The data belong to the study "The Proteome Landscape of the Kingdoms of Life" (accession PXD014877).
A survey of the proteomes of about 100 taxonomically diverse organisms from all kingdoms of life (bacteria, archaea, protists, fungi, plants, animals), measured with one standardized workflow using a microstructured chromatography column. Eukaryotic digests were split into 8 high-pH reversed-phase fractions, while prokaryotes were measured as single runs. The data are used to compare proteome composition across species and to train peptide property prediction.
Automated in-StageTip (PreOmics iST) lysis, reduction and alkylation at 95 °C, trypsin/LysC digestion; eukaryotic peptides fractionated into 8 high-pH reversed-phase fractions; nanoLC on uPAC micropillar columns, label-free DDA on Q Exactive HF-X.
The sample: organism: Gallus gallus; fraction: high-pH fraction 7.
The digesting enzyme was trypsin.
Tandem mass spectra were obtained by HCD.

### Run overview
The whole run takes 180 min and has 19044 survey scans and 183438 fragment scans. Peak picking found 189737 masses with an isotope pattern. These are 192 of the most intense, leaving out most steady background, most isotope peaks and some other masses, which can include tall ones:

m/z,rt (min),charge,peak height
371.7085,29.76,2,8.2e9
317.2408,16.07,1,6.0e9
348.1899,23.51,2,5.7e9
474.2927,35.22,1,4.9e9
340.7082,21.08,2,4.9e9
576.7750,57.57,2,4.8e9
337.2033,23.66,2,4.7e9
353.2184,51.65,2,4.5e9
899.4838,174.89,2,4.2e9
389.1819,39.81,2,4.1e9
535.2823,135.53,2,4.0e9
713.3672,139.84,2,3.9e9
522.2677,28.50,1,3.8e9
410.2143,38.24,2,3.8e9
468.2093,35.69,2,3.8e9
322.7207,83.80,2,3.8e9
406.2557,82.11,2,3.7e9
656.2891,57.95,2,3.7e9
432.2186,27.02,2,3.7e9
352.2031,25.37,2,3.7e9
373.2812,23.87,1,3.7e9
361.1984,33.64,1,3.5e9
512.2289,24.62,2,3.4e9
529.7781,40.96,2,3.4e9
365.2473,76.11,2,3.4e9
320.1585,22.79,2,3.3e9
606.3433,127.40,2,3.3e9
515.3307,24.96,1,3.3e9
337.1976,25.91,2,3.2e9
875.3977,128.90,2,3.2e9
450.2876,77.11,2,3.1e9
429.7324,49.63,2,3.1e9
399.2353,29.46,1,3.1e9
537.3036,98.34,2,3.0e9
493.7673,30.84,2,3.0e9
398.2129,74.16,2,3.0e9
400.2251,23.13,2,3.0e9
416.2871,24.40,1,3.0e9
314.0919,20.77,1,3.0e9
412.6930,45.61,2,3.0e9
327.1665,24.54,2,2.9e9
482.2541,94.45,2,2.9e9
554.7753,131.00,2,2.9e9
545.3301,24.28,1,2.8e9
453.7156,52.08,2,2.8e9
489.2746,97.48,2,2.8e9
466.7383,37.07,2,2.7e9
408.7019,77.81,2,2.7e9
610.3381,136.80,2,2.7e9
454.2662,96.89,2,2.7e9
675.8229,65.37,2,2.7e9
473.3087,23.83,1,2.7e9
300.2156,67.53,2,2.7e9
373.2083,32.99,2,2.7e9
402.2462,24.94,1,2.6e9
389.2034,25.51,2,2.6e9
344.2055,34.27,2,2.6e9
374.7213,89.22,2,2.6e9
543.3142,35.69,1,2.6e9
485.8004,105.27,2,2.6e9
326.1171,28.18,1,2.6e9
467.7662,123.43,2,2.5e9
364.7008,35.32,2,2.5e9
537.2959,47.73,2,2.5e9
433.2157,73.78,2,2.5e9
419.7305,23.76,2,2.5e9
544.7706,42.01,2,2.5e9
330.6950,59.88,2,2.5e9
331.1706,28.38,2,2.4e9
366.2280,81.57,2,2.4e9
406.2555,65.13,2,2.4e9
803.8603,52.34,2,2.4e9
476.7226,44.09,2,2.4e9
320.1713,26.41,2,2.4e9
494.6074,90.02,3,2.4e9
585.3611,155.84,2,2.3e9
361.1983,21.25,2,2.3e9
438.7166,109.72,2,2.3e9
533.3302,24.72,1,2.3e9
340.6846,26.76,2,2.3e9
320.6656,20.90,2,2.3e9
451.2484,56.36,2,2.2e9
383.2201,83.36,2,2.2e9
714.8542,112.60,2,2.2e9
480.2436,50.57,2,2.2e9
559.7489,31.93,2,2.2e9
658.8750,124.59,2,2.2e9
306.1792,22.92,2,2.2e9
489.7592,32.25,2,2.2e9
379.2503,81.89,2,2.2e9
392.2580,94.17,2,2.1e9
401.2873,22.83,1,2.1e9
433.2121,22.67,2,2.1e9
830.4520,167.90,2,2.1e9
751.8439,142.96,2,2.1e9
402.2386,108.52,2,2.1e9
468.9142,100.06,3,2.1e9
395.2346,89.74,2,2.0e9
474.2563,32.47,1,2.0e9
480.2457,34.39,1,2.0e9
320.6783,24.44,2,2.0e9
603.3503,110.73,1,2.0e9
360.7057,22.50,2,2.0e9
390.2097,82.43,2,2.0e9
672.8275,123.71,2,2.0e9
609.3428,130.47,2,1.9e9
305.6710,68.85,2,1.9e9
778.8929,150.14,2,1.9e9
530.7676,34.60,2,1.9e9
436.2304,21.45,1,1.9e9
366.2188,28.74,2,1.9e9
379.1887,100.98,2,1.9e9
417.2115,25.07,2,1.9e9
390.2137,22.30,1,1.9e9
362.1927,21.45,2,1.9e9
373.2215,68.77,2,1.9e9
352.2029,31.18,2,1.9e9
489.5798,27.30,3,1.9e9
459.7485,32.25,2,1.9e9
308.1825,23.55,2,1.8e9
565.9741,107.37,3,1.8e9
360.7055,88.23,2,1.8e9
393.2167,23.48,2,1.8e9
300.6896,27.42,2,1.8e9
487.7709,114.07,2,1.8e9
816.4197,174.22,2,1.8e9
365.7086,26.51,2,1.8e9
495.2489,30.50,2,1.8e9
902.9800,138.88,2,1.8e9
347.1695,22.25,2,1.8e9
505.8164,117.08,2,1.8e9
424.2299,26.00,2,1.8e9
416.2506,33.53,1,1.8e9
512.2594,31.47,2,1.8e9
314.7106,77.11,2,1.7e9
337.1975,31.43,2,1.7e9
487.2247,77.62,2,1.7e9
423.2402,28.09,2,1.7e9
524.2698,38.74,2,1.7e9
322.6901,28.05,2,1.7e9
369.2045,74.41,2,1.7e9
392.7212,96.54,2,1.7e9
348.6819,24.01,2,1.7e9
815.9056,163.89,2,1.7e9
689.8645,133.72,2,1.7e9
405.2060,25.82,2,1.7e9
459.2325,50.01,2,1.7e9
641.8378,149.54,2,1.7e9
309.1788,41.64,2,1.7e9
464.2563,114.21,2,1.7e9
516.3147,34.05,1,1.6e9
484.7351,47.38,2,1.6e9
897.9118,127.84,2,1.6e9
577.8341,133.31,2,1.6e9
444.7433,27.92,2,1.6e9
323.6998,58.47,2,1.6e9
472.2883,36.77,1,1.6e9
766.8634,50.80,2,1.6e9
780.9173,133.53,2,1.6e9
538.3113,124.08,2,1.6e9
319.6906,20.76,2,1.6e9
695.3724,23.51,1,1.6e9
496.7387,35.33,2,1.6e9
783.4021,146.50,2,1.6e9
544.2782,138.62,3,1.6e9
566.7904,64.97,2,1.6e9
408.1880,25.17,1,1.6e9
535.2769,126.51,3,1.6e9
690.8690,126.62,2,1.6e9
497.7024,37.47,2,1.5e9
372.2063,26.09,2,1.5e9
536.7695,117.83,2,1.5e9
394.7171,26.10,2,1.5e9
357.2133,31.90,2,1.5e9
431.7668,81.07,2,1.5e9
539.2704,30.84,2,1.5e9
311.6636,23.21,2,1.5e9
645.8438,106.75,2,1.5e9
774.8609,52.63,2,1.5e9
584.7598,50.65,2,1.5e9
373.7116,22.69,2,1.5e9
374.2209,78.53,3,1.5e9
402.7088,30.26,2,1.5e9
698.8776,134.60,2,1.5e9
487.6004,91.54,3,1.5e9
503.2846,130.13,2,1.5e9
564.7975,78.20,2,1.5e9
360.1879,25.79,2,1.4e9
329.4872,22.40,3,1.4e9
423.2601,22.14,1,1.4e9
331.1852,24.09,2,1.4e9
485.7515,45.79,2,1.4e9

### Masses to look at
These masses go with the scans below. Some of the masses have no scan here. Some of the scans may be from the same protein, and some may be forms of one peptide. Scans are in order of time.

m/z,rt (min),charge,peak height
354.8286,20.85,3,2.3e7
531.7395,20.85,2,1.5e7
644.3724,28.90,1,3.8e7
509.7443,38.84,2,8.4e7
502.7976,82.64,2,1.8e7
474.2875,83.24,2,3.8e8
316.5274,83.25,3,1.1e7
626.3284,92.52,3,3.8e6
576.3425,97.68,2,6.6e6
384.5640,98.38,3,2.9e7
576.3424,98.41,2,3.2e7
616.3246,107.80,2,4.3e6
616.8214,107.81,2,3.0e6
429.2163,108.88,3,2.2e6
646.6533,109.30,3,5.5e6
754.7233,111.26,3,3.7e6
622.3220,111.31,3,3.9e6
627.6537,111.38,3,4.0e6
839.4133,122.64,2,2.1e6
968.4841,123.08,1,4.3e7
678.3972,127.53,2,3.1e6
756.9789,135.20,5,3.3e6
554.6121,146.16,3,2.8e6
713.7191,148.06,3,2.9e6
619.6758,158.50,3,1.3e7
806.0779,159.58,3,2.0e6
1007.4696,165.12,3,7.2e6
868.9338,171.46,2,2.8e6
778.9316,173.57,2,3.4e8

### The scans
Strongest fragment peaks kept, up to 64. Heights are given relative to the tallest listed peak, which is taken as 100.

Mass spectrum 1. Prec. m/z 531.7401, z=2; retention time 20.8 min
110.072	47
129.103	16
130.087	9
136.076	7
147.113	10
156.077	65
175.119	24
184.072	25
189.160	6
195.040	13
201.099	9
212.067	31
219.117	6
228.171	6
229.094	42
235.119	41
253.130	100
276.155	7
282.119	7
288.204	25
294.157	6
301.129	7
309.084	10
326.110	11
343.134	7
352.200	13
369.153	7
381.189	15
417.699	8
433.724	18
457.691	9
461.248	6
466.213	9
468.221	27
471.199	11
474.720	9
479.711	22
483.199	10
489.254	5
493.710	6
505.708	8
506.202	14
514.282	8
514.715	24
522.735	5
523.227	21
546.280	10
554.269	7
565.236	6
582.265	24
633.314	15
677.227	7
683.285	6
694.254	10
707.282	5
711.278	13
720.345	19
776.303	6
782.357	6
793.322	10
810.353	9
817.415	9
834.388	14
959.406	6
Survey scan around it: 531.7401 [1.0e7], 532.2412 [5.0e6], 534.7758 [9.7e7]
Peak identities: y1 +H = 156.077, y2 +P = 253.130, y3 +V = 352.200, y4 +H = 489.254, y5 +G = 546.280, y6 +S = 633.314, y7 +S = 720.345, y8 +N = 834.388, y8²⁺ = 417.699, y9²⁺ +N = 474.720, b2 +NN = 229.094, b3 +N = 343.134, b7 = 711.278, b8 +V = 810.353, y2-H2O = 235.119, b2-NH3 = 212.067, b3-NH3 = 326.110, b7-NH3 = 694.254, b8-NH3 = 793.322, a2 = 201.099, a7 = 683.285, a8 = 782.357, precursor-H2O²⁺ = 522.735, precursor-NH3²⁺ = 523.227, int. SGH = 282.119, int. GHV = 294.157, int. SSGH = 369.153, int. SGHV = 381.189, imm(H) = 110.072
Peptide matches:
1. NNNSSGHVPH 0.99

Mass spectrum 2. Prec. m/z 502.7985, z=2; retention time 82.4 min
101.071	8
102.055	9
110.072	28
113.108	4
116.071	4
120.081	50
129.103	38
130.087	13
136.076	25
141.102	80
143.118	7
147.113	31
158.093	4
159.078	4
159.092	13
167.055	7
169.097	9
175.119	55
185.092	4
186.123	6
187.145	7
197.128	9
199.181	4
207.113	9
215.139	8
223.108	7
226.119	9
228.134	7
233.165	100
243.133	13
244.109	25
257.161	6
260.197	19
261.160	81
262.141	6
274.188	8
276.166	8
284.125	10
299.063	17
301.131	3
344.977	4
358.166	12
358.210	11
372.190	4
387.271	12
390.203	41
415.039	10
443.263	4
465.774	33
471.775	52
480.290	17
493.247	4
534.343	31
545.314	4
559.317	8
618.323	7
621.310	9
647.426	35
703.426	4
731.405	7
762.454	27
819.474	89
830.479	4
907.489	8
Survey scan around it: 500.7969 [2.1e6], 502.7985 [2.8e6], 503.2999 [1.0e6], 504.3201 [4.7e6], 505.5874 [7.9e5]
Peak identities: y1 +R = 175.119, y2 +V = 274.188, y3 +L = 387.271, y4 +F = 534.343, y5 +L = 647.426, y6 +D = 762.454, y7 +G = 819.474, b3 +K[+57.0215]GD = 358.166, b5 +LF = 618.323, b6 +L = 731.405, b7 +V = 830.479, y1-NH3 = 158.093, y2-NH3 = 257.161, b2-NH3 = 226.119, imm(F) = 120.081
Peptide matches:
1. K[+57.0215]GDLFLVR 0.70

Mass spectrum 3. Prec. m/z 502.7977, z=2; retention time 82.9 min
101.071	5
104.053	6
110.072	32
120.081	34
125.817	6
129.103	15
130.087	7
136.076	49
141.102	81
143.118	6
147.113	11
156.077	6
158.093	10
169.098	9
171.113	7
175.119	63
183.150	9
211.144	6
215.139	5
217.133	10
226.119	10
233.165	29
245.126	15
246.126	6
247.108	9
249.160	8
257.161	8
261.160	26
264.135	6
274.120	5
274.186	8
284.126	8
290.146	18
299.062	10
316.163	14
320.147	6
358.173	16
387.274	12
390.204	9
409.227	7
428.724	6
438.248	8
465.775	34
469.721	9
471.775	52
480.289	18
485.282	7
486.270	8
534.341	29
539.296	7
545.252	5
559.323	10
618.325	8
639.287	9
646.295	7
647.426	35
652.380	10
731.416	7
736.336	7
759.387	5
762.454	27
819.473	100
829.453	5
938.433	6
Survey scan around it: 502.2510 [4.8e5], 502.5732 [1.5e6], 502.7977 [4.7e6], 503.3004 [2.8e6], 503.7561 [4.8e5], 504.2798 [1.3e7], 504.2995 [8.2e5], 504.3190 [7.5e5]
Peak identities: y1 +R = 175.119, y2 +V = 274.186, y3 +L = 387.274, y4 +F = 534.341, y5 +I = 647.426, y6 +D = 762.454, y7 +G = 819.473, b3 +[+57.0215]-KGD = 358.173, b5 +IF = 618.325, b6 +L = 731.416, y1-NH3 = 158.093, y2-NH3 = 257.161, b2-NH3 = 226.119, imm(F) = 120.081
Peptide matches:
1. [+57.0215]-KGDIFLVR 0.45
2. K[+57.0215]GDLFLVR 0.25
3. [+57.0215]-KGDLFLVR 0.15

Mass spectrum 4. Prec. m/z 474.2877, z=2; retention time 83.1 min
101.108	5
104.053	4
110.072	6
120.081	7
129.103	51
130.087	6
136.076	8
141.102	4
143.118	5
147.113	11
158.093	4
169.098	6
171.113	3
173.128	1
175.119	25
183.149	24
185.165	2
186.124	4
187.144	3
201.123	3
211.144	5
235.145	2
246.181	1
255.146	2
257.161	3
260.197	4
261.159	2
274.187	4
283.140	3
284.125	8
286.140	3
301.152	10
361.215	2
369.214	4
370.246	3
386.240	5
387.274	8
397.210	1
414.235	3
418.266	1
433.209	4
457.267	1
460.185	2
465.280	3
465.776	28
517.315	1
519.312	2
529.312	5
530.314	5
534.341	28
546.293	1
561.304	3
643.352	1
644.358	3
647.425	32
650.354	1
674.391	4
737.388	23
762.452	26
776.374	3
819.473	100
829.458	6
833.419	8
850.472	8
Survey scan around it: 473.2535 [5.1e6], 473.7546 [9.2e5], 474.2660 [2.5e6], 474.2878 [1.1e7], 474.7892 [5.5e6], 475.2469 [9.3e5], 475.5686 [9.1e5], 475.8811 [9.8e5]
Peak identities: y1 +R = 175.119, y2 +V = 274.187, y3 +L = 387.274, y4 +F = 534.341, y5 +I = 647.425, y6 +D = 762.452, y7 +G = 819.473, b2 +KG = 186.124, b3 +D = 301.152, b4 +I = 414.235, b5 +F = 561.304, b6 +L = 674.391, y1-NH3 = 158.093, y2-NH3 = 257.161, y3-NH3 = 370.246, y4-NH3 = 517.315, b2-NH3 = 169.098, b3-H2O = 283.140, b3-NH3 = 284.125, b4-NH3 = 397.210, a1 = 101.108, a4 = 386.240, precursor-H2O²⁺ = 465.280, precursor-NH3²⁺ = 465.776, int. IF = 261.159, int. GDI = 286.140, int. GDIF = 433.209, imm(F) = 120.081
Peptide matches:
1. KGDIFLVR 0.90
2. KGDLFLVR 0.10

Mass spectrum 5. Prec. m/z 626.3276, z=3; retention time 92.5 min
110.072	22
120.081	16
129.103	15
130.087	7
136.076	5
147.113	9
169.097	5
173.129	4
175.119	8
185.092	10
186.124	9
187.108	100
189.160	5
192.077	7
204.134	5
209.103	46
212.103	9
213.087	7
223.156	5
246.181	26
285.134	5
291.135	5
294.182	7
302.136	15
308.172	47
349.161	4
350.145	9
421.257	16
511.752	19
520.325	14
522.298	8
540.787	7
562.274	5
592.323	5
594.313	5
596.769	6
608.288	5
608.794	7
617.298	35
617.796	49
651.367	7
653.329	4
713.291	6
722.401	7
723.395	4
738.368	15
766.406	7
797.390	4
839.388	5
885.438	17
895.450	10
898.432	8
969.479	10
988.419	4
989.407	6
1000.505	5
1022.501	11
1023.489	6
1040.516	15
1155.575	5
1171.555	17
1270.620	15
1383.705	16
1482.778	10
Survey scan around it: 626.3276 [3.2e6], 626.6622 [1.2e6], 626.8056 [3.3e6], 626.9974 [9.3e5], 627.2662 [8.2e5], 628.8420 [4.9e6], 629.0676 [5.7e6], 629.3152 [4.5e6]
Peak identities: y2 +PA = 187.108, y3 +D = 302.136, y11 = 1155.575, b2 +AH = 209.103, b3 +V = 308.172, b4 +I = 421.257, b5 +V = 520.325, b6 +M = 651.367, b7 +A = 722.401, y2-H2O = 169.097, imm(H) = 110.072
Peptide matches:
1. AHVIVMAATNRPNSIDPA 0.90

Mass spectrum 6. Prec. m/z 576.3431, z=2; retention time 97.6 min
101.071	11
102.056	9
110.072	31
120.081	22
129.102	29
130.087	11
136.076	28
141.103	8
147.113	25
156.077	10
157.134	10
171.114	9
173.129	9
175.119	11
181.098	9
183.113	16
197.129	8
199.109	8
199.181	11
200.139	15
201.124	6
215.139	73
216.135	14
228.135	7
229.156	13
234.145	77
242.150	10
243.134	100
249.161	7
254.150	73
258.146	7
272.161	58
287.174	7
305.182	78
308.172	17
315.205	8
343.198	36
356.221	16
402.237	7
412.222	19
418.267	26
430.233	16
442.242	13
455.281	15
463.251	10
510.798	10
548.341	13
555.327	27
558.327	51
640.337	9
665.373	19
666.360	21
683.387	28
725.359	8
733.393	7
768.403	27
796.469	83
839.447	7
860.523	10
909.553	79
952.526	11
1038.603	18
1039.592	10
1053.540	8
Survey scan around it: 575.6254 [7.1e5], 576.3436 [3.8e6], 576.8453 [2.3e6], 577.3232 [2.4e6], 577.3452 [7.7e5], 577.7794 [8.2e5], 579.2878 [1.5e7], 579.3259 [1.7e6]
Peak identities: no ion series assigned
Peptide matches: unidentified

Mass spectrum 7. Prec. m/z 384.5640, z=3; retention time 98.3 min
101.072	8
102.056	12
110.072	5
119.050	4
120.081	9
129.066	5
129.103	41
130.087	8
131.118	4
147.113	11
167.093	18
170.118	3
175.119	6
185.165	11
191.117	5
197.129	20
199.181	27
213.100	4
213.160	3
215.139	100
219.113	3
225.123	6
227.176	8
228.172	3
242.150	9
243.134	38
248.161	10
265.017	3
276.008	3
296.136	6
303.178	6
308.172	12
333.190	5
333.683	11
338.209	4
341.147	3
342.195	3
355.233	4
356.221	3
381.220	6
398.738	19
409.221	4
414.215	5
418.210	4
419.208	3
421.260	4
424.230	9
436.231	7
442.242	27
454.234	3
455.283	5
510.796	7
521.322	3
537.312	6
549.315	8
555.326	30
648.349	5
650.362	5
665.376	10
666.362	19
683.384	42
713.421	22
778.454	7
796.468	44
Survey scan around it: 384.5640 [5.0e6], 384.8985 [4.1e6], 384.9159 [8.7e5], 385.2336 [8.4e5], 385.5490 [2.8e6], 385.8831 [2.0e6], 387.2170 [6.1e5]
Peak identities: y1 +K = 147.113, y2 +T = 248.161, y3 +H[+57.0215] = 442.242, y4 +I = 555.326, y5 +Q = 683.384, y5²⁺ = 342.195, y6 +L = 796.468, y6²⁺ = 398.738, y7²⁺ +I = 455.283, b2 +LE = 243.134, b3 +I = 356.221, y1-H2O = 129.103, y1-NH3 = 130.087, y3-H2O = 424.230, y4-H2O = 537.312, y5-H2O = 665.376, y5-NH3 = 666.362, y5-H2O²⁺ = 333.190, y5-NH3²⁺ = 333.683, y6-H2O = 778.454, y8-H2O²⁺ = 510.796, b2-H2O = 225.123, b3-H2O = 338.209, a2 = 215.139, int. IL-CO = 199.181, int. IL = 227.176, int. LQ = 242.150, int. H[+57.0215]T = 296.136, int. IH[+57.0215] = 308.172, int. ILQ = 355.233, int. IH[+57.0215]T = 409.221, int. QIH[+57.0215] = 436.231, int. LQIH[+57.0215] = 549.315, imm(Q) = 101.072, imm(E) = 102.056, imm(H) = 110.072
Peptide matches:
1. LEILQIH[+57.0215]TK 0.90

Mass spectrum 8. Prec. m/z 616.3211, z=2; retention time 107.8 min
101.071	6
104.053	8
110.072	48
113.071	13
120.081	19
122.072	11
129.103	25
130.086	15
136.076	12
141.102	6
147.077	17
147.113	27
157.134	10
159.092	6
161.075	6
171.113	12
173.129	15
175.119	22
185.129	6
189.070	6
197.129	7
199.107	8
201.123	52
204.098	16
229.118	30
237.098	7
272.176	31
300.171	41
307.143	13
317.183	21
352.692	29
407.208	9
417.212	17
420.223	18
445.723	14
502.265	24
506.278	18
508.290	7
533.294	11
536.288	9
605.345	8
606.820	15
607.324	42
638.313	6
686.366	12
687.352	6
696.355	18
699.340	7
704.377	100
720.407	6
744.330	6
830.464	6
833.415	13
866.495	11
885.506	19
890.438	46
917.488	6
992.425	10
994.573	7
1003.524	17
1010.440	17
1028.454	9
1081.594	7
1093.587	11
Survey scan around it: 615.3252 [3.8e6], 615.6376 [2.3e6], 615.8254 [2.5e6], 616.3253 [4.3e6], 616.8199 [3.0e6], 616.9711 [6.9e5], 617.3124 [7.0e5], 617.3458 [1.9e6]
Peak identities: y1 +K = 147.113, y5 = 533.294, y6 +Y = 696.355, y7 +H = 833.415, y7²⁺ = 417.212, y8 +G = 890.438, y8²⁺ = 445.723, y9 +L = 1003.524, y9²⁺ = 502.265, b2 +DL = 229.118, b5 +LGH = 536.288, b6 +Y = 699.340, y1-H2O = 129.103, y1-NH3 = 130.086, a2 = 201.123, a5 = 508.290, imm(H) = 110.072, imm(Y) = 136.076
Peptide matches:
1. DLLGHYLSGEK 0.85
Looks chimeric with: GMLQAHDTSSLPTVTMR (3+), giving y1 = 175.119, b2 = 189.070, y3 = 407.208, y4 = 506.278, y5 = 607.324, b6 = 638.313, y6 = 704.377, b10 = 1028.454

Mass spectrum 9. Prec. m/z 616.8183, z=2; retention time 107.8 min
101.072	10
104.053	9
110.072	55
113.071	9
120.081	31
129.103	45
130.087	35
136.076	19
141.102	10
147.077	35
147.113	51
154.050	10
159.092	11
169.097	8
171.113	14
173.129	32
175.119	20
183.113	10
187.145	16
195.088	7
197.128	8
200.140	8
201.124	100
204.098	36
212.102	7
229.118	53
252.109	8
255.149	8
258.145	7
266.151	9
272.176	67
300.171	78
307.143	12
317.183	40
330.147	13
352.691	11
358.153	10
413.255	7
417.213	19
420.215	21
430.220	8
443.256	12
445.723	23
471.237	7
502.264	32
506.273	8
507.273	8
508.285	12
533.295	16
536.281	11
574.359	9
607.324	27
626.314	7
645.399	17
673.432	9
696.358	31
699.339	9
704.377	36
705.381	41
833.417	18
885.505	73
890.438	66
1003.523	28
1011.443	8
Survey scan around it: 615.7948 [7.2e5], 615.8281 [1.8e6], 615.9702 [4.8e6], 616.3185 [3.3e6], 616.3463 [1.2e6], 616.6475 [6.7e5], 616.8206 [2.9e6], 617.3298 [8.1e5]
Peak identities: y1 +K = 147.113, y5 = 533.295, y6 +Y = 696.358, y7 +H = 833.417, y7²⁺ = 417.213, y8 +G = 890.438, y8²⁺ = 445.723, y9 +L = 1003.523, y9²⁺ = 502.264, b2 +DL = 229.118, b5 +LGH = 536.281, y1-H2O = 129.103, y1-NH3 = 130.087, y2-H2O = 258.145, a2 = 201.124, a5 = 508.285, int. LG = 171.113, int. GH = 195.088, int. GHY = 358.153, int. LGHY = 471.237, imm(H) = 110.072, imm(Y) = 136.076
Peptide matches:
1. DLLGHYLSGEK selected as M+1 0.90

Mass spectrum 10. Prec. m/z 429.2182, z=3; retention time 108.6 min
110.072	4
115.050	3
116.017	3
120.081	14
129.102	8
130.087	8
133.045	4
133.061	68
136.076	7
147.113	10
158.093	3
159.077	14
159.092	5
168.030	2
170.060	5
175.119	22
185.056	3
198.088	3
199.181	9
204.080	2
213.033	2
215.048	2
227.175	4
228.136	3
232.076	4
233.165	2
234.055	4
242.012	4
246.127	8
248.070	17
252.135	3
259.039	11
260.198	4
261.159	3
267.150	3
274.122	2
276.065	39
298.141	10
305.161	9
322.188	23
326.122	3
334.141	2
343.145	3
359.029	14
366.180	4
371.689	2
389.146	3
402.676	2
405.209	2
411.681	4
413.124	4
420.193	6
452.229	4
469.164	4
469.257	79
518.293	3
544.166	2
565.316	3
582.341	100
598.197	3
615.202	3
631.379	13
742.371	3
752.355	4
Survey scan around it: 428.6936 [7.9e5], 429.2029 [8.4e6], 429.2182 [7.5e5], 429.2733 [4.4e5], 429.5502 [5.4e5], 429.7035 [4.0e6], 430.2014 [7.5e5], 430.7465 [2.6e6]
Peak identities: y1 +K = 147.113, y2 +L = 260.198, b3 +C[+57.0215]HD = 413.124, b4 +M = 544.166, b5 +A = 615.202, y1-H2O = 129.102, y1-NH3 = 130.087, a1 = 133.045, imm(H) = 110.072
Peptide matches:
1. C[+57.0215]HDMAALNILK 0.55

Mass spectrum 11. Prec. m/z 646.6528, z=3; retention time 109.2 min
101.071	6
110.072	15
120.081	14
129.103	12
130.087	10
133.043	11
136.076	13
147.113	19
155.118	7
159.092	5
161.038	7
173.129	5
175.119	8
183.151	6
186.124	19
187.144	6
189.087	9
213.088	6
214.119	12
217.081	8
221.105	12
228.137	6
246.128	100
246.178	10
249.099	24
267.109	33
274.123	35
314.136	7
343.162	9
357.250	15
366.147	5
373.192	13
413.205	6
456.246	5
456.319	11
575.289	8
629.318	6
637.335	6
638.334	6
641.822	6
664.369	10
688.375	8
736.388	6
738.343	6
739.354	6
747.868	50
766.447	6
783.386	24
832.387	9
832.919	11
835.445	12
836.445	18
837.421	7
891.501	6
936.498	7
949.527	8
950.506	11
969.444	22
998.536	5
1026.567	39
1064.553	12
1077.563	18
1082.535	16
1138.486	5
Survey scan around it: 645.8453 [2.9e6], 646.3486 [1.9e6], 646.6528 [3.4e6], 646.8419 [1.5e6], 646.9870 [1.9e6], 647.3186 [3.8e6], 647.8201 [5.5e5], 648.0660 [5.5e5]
Peak identities: y1 +K = 147.113, y3 +PI = 357.250, y7 = 832.387, y8 +H = 969.444, y9 +I = 1082.535, y11²⁺ +TV = 641.822, y13²⁺ +PD = 747.868, y14²⁺ +A = 783.386, y15²⁺ +V = 832.919, b2 +C[+57.0215]I = 274.123, b3 +V = 373.192, y1-H2O = 129.103, y1-NH3 = 130.087, b7-H2O = 739.354, a1 = 133.043, a2 = 246.128, int. DT-CO = 189.087, int. PD = 213.088, int. DT = 217.081, int. PDT = 314.136, int. PDTV = 413.205, imm(H) = 110.072
Peptide matches:
1. C[+57.0215]IVAPDTVIHC[+57.0215]EGEPIK 0.99

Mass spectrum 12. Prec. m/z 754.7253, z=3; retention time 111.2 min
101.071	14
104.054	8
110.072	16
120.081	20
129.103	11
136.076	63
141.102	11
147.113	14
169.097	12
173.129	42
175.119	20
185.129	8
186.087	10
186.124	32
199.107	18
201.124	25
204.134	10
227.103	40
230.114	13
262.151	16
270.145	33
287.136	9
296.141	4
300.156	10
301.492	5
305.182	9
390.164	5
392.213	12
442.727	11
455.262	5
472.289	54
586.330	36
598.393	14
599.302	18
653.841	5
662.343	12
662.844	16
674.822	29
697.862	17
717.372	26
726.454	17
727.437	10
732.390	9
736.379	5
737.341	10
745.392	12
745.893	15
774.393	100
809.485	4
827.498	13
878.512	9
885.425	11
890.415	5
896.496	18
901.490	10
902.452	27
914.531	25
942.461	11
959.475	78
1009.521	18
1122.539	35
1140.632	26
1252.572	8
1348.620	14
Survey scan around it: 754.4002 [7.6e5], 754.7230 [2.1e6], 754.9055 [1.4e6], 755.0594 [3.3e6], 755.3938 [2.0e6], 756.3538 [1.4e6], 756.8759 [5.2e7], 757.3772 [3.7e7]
Peak identities: y1 +R = 175.119, y2 +S = 262.151, y4 +PI = 472.289, y5 +N = 586.330, y6 +M = 717.372, y7 +G = 774.393, y8 +Q = 902.452, y9 +G = 959.475, y10 +Y = 1122.539, y12²⁺ +PE = 674.822, b2 +SI = 201.124, b5 +VK[+57.0215]L = 598.393, b6 +Q = 726.454, b7 +T = 827.498, b8 +S = 914.531, b10 +PE = 1140.632, y4-NH3 = 455.262, y8-NH3 = 885.425, y8-H2O²⁺ = 442.727, b7-H2O = 809.485, b13-NH3²⁺ = 736.379, a2 = 173.129, int. GQ = 186.087, int. PE-CO = 199.107, int. PE = 227.103, int. QT = 230.114, int. PEY = 390.164, imm(Q) = 101.071, imm(M) = 104.054, imm(Y) = 136.076
Peptide matches:
1. SIVK[+57.0215]LQTSPEYGQGMNPISR 0.70

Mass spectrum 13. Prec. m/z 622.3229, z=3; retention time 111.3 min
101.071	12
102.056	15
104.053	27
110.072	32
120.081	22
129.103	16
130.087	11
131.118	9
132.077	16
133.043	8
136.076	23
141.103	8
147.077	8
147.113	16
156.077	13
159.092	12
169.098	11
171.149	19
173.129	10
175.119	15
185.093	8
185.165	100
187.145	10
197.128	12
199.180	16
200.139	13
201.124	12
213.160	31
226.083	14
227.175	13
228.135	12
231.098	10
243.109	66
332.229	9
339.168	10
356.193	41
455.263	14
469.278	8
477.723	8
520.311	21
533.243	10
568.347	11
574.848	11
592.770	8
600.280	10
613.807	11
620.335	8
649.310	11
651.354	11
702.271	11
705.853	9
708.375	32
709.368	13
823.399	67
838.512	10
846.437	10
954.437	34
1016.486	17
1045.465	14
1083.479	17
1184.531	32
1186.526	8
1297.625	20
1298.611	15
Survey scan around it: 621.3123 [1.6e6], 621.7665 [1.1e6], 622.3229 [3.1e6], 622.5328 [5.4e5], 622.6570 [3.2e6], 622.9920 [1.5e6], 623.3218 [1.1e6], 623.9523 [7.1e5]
Peak identities: y1 +K = 147.113, y2 +K[+57.0215] = 332.229, y4 +ST = 520.311, y5 +M = 651.354, y6 +G = 708.375, y7 +D = 823.399, y8 +M = 954.437, y8²⁺ = 477.723, y9 +E = 1083.479, y10 +T = 1184.531, y10²⁺ = 592.770, y11 +L = 1297.625, y11²⁺ = 649.310, y12²⁺ +I = 705.853, b2 +VI = 213.160, b4 +NQ = 455.263, b5 +I = 568.347, y1-H2O = 129.103, y1-NH3 = 130.087, y9-H2O²⁺ = 533.243, a2 = 185.165, int. IL-CO = 199.180, int. IN-CO = 200.139, int. IL = 227.175, int. IN = 228.135, int. TE = 231.098, int. NQ = 243.109, int. INQ = 356.193, int. INQI = 469.278, imm(Q) = 101.071, imm(E) = 102.056, imm(M) = 104.053
Peptide matches:
1. VINQILTEMDGMSTK[+57.0215]K 0.90

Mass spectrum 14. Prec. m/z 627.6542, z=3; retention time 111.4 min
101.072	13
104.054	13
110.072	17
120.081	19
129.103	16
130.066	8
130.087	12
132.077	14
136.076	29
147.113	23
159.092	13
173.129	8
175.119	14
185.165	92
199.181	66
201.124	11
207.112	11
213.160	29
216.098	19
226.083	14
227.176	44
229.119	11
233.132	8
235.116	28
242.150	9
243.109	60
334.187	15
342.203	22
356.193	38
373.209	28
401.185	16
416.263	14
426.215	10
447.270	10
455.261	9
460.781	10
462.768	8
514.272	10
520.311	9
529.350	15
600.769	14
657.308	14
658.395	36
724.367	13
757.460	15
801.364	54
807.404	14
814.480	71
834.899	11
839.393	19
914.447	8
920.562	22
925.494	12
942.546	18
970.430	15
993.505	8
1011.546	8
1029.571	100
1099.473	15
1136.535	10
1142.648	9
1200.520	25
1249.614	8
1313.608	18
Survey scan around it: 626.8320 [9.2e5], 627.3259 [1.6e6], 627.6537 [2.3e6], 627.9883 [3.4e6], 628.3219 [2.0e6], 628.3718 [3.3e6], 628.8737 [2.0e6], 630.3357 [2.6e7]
Relative to scan 13, the neutral mass is about 15.99 Da heavier. Recurring here: that scan's b2, b4, y1 and y4. Moved by the same mass: that scan's y6 to 724.367, y7 to 839.393, y8 to 970.430, y9 to 1099.473, y10 to 1200.520.
Peak identities: y1 +K = 147.113, y4 +STK[+57.0215] = 520.311, y6 +GM[+15.9949] = 724.367, y7 +D = 839.393, y8 +M = 970.430, y9 +E = 1099.473, y10 +T = 1200.520, y10²⁺ = 600.769, y11 +L = 1313.608, y11²⁺ = 657.308, y14²⁺ +NQI = 834.899, b2 +VI = 213.160, b4 +NQ = 455.261, y1-H2O = 129.103, y1-NH3 = 130.087, y11-CH4SO = 1249.614, a2 = 185.165, int. INQ = 356.193, imm(Q) = 101.072, imm(M) = 104.054
Peptide matches:
1. VINQILTEMDGM[+15.9949]STK[+57.0215]K 0.70

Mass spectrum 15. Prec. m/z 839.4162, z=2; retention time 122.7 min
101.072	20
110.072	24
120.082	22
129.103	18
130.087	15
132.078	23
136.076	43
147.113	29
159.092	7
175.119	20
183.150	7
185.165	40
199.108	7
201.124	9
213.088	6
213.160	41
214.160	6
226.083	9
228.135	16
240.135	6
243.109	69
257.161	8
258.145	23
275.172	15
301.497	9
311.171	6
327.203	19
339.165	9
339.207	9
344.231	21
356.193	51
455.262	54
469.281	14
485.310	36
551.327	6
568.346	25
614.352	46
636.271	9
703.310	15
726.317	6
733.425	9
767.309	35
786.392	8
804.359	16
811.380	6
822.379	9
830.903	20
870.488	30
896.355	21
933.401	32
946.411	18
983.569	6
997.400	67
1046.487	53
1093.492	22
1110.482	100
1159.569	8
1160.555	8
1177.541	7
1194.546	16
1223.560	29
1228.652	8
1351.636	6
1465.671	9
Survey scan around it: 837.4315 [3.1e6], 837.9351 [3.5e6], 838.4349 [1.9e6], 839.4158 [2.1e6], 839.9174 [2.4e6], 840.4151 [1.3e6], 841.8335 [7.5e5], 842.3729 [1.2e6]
Peak identities: y1 +K = 147.113, y6 = 636.271, y7 +M = 767.309, y8 +E = 896.355, y9 +T = 997.400, y10 +L = 1110.482, y11 +I = 1223.560, y12 +Q = 1351.636, y13 +N = 1465.671, b2 +VI = 213.160, b3 +N = 327.203, b4 +Q = 455.262, b5 +I = 568.346, y1-H2O = 129.103, y1-NH3 = 130.087, y7-CH4SO = 703.310, y9-CH4SO = 933.401, y10-CH4SO = 1046.487, y11-CH4SO = 1159.569, b5-NH3 = 551.327, a2 = 185.165, precursor-NH3²⁺ = 830.903, int. INQ = 356.193, int. INQI = 469.281, imm(Q) = 101.072
Peptide matches:
1. VINQILTEMD[-18.0106]GM[+15.9949]STK 0.40
2. VINQILTEMDGM[+15.9949]ST[-18.0106]K 0.25
3. VINQILTEMDGM[+15.9949]S[-18.0106]TK 0.20

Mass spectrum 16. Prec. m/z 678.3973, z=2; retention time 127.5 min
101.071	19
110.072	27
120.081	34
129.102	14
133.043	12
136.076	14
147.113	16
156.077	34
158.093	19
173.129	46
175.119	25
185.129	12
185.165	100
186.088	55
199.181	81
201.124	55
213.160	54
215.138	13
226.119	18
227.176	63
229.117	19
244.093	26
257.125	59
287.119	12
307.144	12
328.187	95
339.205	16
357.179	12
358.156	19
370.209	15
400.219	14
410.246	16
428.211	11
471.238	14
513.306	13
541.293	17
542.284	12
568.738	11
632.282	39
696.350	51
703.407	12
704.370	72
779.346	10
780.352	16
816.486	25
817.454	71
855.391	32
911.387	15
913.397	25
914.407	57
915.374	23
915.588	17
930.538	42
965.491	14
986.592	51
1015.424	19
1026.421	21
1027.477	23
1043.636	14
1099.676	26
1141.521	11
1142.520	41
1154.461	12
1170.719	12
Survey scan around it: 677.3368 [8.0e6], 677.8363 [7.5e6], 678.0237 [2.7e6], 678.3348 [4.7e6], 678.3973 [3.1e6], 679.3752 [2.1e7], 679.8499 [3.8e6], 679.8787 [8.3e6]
Peak identities: y1 +K = 147.113, y5 = 703.407, y6 +L = 816.486, y8 +AV = 986.592, y9 +I = 1099.676, y10 +A = 1170.719, b2 +NA = 186.088, b3 +A = 257.125, b4 +I = 370.209, y1-H2O = 129.102, a2 = 158.093
Peptide matches:
1. NAAIAVLEELK[+57.0215]K 0.60
2. NAAIAVLE[+57.0215]ELKK 0.05
3. NAAIAVLEE[+57.0215]LKK 0.05

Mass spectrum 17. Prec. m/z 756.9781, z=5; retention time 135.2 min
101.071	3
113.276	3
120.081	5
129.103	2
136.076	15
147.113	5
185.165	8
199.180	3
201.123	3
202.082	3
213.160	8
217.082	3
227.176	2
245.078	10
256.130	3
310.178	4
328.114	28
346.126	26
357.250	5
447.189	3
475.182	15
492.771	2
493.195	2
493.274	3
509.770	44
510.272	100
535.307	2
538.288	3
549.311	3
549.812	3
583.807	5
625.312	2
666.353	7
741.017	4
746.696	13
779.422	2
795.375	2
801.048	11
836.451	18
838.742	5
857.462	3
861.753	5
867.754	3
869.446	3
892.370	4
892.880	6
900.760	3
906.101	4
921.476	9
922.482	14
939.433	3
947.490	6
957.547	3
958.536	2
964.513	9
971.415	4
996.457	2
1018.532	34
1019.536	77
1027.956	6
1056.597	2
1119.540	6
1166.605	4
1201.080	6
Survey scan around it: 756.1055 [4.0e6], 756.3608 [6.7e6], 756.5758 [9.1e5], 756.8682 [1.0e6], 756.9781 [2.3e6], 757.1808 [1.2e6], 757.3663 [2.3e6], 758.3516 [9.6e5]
Peak identities: y1 +K = 147.113, y2 +Y = 310.178, y4 +VE = 538.288, y5 +Q = 666.353, y7 +GI = 836.451, y8 +Q = 964.513, b21²⁺ = 1119.540, b21³⁺ = 746.696, b22²⁺ +Y = 1201.080, b22³⁺ = 801.048, b23³⁺ +L = 838.742, b24³⁺ +S = 867.754, y1-H2O = 129.103, y8-NH3 = 947.490, imm(Q) = 101.071, imm(Y) = 136.076
Peptide matches:
1. NNNSSGHVPHGPLTRPSEQLDYLSNVQGIQVEYK selected as M+3 0.80
2. NNNSSGHVPHGPLTRPSEQLDYLSN[+0.9840]VQGIQVEYK selected as M+2 0.10

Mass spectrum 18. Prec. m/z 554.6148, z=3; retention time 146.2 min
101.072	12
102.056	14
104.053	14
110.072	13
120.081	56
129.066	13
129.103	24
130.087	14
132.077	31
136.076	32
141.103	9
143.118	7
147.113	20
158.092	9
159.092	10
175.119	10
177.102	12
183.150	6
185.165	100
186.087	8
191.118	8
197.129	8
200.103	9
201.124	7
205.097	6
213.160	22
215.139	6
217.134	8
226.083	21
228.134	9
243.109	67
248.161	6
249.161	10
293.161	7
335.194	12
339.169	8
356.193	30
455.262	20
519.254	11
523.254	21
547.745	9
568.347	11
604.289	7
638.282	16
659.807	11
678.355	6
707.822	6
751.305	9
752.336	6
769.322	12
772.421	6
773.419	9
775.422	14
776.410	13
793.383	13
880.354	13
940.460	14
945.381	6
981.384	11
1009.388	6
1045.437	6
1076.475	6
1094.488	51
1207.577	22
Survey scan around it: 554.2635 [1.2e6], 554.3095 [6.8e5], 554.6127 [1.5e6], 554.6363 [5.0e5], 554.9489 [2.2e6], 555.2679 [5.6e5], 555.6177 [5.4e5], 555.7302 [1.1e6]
Against scan 13, this peptide measures about 203.12 Da lighter. The peaks in common include that scan's b2, b4, b5 and y1. Moved by the same mass, divided by the ion's charge: scan 13's y9 to 880.354 (y8 here), y11 to 1094.488 (y10 here), y11²⁺ to 547.745 (y10²⁺ here), y12²⁺ to 604.289 (y11²⁺ here).
Peak identities: y1 +K = 147.113, y2 +T = 248.161, y3 +S = 335.194, y5 +GM = 523.254, y6 +D = 638.282, y7 +M = 769.322, y8 +E[-18.0106] = 880.354, y10 +LT = 1094.488, y10²⁺ = 547.745, y11 +I = 1207.577, y11²⁺ = 604.289, b2 +VI = 213.160, b4 +NQ = 455.262, b5 +I = 568.347, y1-H2O = 129.103, y1-NH3 = 130.087, y10-H2O = 1076.475, y12-NH3²⁺ = 659.807, a2 = 185.165, int. LT-H2O = 197.129, int. LT = 215.139, int. IN = 228.134, int. NQ = 243.109, int. INQ = 356.193, imm(Q) = 101.072, imm(M) = 104.053
Peptide matches:
1. VINQILTE[-18.0106]MDGMSTK 0.65
2. VINQILT[-18.0106]EMDGMSTK 0.25

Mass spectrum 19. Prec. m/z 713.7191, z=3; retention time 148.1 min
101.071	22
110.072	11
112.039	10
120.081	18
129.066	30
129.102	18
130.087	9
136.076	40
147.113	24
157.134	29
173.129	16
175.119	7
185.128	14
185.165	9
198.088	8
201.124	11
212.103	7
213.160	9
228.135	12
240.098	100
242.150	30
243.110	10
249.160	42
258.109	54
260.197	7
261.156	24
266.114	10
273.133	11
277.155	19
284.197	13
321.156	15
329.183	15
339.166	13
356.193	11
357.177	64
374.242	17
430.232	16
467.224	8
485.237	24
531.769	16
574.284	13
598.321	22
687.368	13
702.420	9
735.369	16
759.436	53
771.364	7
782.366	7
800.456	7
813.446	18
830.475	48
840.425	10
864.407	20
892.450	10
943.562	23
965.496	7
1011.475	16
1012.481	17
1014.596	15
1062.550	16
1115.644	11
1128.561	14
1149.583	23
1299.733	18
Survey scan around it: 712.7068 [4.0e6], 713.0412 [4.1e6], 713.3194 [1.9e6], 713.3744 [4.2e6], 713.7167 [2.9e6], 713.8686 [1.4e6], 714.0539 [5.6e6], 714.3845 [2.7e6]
Peak identities: y1 +K = 147.113, y2 +N = 261.156, y3 +L = 374.242, y6 +SQI = 702.420, y7 +G = 759.436, y8 +A = 830.475, y9 +L = 943.562, y10 +A = 1014.596, y11 +T = 1115.644, y13 +PS = 1299.733, b2 +[+42.0106]-SQ = 258.109, b3 +V = 357.177, b4 +Q = 485.237, b5 +I = 598.321, b7 +QN = 840.425, y1-H2O = 129.102, y1-NH3 = 130.087, y8-NH3 = 813.446, b2-H2O = 240.098, b3-H2O = 339.166, b4-H2O = 467.224, a3 = 329.183, int. AG = 129.066, int. AL-CO = 157.134, int. AL = 185.128, int. NP = 212.103, int. QV = 228.135, int. QI = 242.150, int. QN = 243.110, int. QVQ = 356.193, imm(Q) = 101.071
Peptide matches:
1. [+42.0106]-SQVQIQNPSTALAGSQILNK 0.99

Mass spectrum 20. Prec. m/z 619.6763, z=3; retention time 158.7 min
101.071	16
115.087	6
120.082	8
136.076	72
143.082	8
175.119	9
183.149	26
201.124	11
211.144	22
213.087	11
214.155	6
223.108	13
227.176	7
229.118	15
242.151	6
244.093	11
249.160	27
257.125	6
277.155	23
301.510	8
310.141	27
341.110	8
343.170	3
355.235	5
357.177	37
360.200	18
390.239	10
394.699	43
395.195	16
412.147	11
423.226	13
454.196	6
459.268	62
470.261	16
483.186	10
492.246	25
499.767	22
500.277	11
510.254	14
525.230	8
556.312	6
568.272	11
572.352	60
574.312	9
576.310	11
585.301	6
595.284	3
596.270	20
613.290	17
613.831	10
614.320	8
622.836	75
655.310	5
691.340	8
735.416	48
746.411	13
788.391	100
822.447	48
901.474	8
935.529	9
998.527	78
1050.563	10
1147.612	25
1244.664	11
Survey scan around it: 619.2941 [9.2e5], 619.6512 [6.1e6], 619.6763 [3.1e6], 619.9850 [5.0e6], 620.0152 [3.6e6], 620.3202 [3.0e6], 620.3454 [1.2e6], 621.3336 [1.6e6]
Peak identities: y1 +R = 175.119, y4 +EK[+57.0215]S = 576.310, y5 +D = 691.340, y6 +P = 788.391, y6²⁺ = 394.699, y7 +L = 901.474, y8 +P = 998.527, y8²⁺ = 499.767, y9²⁺ +I = 556.312, b2 +LD = 229.118, b3 +Q = 357.177, b4 +L = 470.261, b6 +IY = 746.411, a2 = 201.124, int. QLI = 355.235, int. LIY = 390.239, int. PLPD = 423.226, imm(Q) = 101.071, imm(Y) = 136.076
Peptide matches:
1. LDQLIYIPLPDEK[+57.0215]SR 0.50
2. LDQLIYIPLPDE[+57.0215]KSR 0.25

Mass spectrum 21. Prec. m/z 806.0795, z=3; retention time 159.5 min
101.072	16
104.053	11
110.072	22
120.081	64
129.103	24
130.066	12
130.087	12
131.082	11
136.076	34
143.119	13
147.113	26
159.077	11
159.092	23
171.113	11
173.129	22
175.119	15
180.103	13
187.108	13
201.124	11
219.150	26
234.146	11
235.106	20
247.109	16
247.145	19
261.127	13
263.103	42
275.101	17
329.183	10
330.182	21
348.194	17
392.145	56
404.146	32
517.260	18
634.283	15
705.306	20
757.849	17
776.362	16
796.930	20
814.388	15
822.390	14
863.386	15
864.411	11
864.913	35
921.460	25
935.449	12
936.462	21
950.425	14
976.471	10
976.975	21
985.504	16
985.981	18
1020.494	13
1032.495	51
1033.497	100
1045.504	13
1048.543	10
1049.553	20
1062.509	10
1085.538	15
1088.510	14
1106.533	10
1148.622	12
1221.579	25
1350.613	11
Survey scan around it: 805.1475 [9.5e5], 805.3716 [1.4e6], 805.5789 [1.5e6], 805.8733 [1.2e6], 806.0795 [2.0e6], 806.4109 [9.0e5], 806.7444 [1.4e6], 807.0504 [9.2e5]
Peak identities: y1 +K = 147.113, y9 = 1020.494, y13²⁺ = 757.849, y14²⁺ +L = 814.388, y15²⁺ +T = 864.913, y16²⁺ +L = 921.460, y17²⁺ +Q = 985.504, y19²⁺ +TV = 1085.538, b2 +VF = 247.145, b3 +T = 348.194, y1-H2O = 129.103, y1-NH3 = 130.087, y17-NH3²⁺ = 976.975, b3-H2O = 330.182, b17-NH3²⁺ = 976.471, a2 = 219.150, int. TVQ = 329.183, imm(Q) = 101.072, imm(H) = 110.072, imm(F) = 120.081, imm(W) = 159.092
Peptide matches:
1. VFTVQLTLGDQH[+57.0215]WEAEGTSIK 0.35

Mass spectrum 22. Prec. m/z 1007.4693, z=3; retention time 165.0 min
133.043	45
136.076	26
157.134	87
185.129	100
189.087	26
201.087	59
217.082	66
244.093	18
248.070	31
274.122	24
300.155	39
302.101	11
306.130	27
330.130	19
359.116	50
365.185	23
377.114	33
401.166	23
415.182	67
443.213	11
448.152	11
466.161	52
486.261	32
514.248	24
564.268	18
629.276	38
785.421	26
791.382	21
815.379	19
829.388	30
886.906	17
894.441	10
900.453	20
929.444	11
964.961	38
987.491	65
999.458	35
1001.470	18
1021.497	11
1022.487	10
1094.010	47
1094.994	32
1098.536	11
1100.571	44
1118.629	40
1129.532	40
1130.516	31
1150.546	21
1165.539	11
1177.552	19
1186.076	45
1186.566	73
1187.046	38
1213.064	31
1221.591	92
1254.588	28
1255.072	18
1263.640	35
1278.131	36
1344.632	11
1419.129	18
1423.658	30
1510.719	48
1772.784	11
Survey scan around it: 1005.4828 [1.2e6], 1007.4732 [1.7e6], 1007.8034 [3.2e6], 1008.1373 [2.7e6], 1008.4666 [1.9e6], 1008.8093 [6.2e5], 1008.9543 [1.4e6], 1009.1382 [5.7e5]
Peak identities: y3 +SEA = 306.130, y4 +C[+57.0215] = 466.161, b2 +LA = 185.129, b3 +D = 300.155, b4 +D = 415.182, b5 +V = 514.248, b6 +D = 629.276, b9 +LEQ = 999.458, b10 +V = 1098.536, b21²⁺ = 1094.010, b22²⁺ +L = 1150.546, b23²⁺ +A = 1186.076, b24²⁺ +A = 1221.591, b25²⁺ +L = 1278.131, y2-H2O = 201.087, y4-H2O = 448.152, b23-NH3²⁺ = 1177.552, b24-NH3²⁺ = 1213.064, a2 = 157.134, precursor-H2O³⁺ = 1001.470, int. SE-CO = 189.087, int. SE = 217.082, int. NE = 244.093, int. C[+57.0215]S = 248.070, int. LC[+57.0215] = 274.122, int. ADD = 302.101, int. DDV = 330.130, int. C[+57.0215]SE = 377.114, int. ADDV = 401.166, int. DVDL = 443.213, imm(C(cam)) = 133.043
Peptide matches:
1. LADDVDLEQVANETHGHVGADLAALC[+57.0215]SEA 0.90

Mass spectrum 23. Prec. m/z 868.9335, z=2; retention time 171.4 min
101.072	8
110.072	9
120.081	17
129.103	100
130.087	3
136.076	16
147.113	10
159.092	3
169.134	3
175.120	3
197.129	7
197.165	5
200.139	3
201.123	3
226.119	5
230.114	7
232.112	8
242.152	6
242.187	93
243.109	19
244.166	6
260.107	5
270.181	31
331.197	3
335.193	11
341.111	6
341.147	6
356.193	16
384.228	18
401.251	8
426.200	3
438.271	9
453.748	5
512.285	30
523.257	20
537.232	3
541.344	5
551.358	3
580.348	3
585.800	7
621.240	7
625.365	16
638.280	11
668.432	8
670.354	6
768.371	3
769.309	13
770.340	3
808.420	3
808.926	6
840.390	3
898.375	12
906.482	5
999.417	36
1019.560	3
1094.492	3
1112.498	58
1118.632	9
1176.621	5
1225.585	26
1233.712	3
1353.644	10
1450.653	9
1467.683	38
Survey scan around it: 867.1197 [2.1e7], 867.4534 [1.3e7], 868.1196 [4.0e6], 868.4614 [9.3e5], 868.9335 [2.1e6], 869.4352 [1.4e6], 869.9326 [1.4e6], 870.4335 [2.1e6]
Peak identities: y1 +K = 147.113, y3 +ST = 335.193, y5 +GM = 523.257, y6 +D = 638.280, y8 +EM = 898.375, y9 +T = 999.417, y10 +L = 1112.498, y11 +I = 1225.585, y12 +Q = 1353.644, y13 +N = 1467.683, b2 +[+57.0215]-VI = 270.181, b3 +N = 384.228, b4 +Q = 512.285, b5 +I = 625.365, y1-NH3 = 130.087, y10-H2O = 1094.492, y13-NH3 = 1450.653, a1 = 129.103, a2 = 242.187, int. QI = 242.152, int. NQ = 243.109, int. INQ = 356.193, imm(Q) = 101.072
Peptide matches:
1. [+57.0215]-VINQILTEMDGMSTK 0.65

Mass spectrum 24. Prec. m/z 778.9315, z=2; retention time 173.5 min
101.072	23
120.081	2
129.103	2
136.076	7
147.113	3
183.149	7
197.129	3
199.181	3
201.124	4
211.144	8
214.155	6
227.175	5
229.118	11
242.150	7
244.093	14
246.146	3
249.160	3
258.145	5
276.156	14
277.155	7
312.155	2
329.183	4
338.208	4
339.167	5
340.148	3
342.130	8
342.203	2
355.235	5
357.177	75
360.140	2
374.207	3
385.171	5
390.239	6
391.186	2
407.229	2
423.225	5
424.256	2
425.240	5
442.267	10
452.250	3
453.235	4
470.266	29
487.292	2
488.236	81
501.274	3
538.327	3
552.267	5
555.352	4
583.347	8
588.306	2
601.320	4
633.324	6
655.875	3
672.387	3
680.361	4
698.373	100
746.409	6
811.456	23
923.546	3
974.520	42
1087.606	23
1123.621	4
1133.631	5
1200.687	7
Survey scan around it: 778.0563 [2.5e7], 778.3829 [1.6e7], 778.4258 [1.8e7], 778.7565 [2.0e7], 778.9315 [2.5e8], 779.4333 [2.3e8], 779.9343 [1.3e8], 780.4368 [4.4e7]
Peak identities: y1 +K = 147.113, y2 +E = 276.156, y3 +D = 391.186, y4 +P = 488.236, y5 +L = 601.320, y6 +P = 698.373, y7 +I = 811.456, y8 +Y = 974.520, y9 +I = 1087.606, y10 +L = 1200.687, b2 +LD = 229.118, b3 +Q = 357.177, b4 +L = 470.266, b5 +I = 583.347, b6 +Y = 746.409, y1-H2O = 129.103, y2-H2O = 258.145, y6-H2O = 680.361, y11-H2O²⁺ = 655.875, b3-H2O = 339.167, b3-NH3 = 340.148, b4-H2O = 452.250, b4-NH3 = 453.235, a2 = 201.124, a3 = 329.183, a4 = 442.267, a5 = 555.352, int. IP-CO = 183.149, int. LI-CO = 199.181, int. IP = 211.144, int. QL-CO = 214.155, int. LI = 227.175, int. QL = 242.150, int. DQ = 244.093, int. IY-CO = 249.160, int. IY = 277.155, int. PDE = 342.130, int. QLI = 355.235, int. YIP = 374.207, int. LIY = 390.239, int. PLPD = 423.225, int. IYIP = 487.292, int. PLPDE = 552.267, imm(Q) = 101.072, imm(Y) = 136.076
Peptide matches:
1. LDQLIYIPLPDEK 0.99

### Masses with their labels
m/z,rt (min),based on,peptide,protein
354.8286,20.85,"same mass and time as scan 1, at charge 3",NNNSSGHVPH,Double-stranded RNA-binding protein Staufen homolog 1 (Q5ZHY4)
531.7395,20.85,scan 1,NNNSSGHVPH,Double-stranded RNA-binding protein Staufen homolog 1 (Q5ZHY4)
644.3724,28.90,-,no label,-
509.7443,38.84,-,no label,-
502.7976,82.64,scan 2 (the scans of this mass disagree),K[+57.0215]GDLFLVR (uncertain),"VCP (or a close relative), if the peptide is right"
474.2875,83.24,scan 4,KGDIFLVR,VCP (or a close relative)
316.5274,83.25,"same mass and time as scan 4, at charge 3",KGDIFLVR,VCP (or a close relative)
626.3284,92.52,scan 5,AHVIVMAATNRPNSIDPA,VCP
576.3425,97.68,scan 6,no label,-
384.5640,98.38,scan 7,LEILQIH[+57.0215]TK,VCP
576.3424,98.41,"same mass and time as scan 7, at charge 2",LEILQIH[+57.0215]TK,VCP
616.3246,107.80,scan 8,DLLGHYLSGEK,-
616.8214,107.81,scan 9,DLLGHYLSGEK selected as M+1,-
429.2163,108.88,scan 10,C[+57.0215]HDMAALNILK (uncertain),"Double-stranded RNA-binding protein Staufen homolog 1 (Q5ZHY4), if the peptide is right"
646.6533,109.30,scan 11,C[+57.0215]IVAPDTVIHC[+57.0215]EGEPIK,VCP
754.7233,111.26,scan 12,SIVK[+57.0215]LQTSPEYGQGMNPISR (uncertain),"Double-stranded RNA-binding protein Staufen homolog 1 (Q5ZHY4), if the peptide is right"
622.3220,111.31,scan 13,VINQILTEMDGMSTK[+57.0215]K,VCP
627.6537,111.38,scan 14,VINQILTEMDGM[+15.9949]STK[+57.0215]K (uncertain),"VCP, if the peptide is right"
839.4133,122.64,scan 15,VINQILTEMD[-18.0106]GM[+15.9949]STK (site uncertain),VCP
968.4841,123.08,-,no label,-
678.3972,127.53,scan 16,NAAIAVLEELK[+57.0215]K (uncertain),"Double-stranded RNA-binding protein Staufen homolog 1 (Q5ZHY4), if the peptide is right"
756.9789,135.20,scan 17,NNNSSGHVPHGPLTRPSEQLDYLSNVQGIQVEYK selected as M+3 (uncertain),Double-stranded RNA-binding protein Staufen homolog 1 (Q5ZHY4)
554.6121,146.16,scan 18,VINQILTE[-18.0106]MDGMSTK (site uncertain),VCP
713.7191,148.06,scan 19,[+42.0106]-SQVQIQNPSTALAGSQILNK,Double-stranded RNA-binding protein Staufen homolog 1 (Q5ZHY4)
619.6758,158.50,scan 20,LDQLIYIPLPDEK[+57.0215]SR (only a guess),"VCP, if the peptide is right"
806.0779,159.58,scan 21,VFTVQLTLGDQH[+57.0215]WEAEGTSIK (only a guess),"Double-stranded RNA-binding protein Staufen homolog 1 (Q5ZHY4), if the peptide is right"
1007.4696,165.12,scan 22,LADDVDLEQVANETHGHVGADLAALC[+57.0215]SEA,VCP
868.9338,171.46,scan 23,[+57.0215]-VINQILTEMDGMSTK (uncertain),"VCP, if the peptide is right"
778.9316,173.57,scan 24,LDQLIYIPLPDEK,VCP

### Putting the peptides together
- Scans 1, 17 and 19: 3 peptides of Double-stranded RNA-binding protein Staufen homolog 1 (RCJMB04_32c1, Q5ZHY4). These scans cover residues 2-21 and 569-602 of its 712 residues. Scans 10, 12, 16 and 21 may belong here too.
- Scans 3, 4, 5, 7, 11, 13, 15, 18, 22 and 24: 8 peptides of Transitional endoplasmic reticulum ATPase (VCP, P03974, Sus scrofa). These scans cover residues 148-155, 174-190, 339-356, 378-386, 390-418, 600-615 and 639-651 of its 806 residues. 1 of the peptides could also come from a close relative. Scans 2, 14, 20 and 23 may belong here too.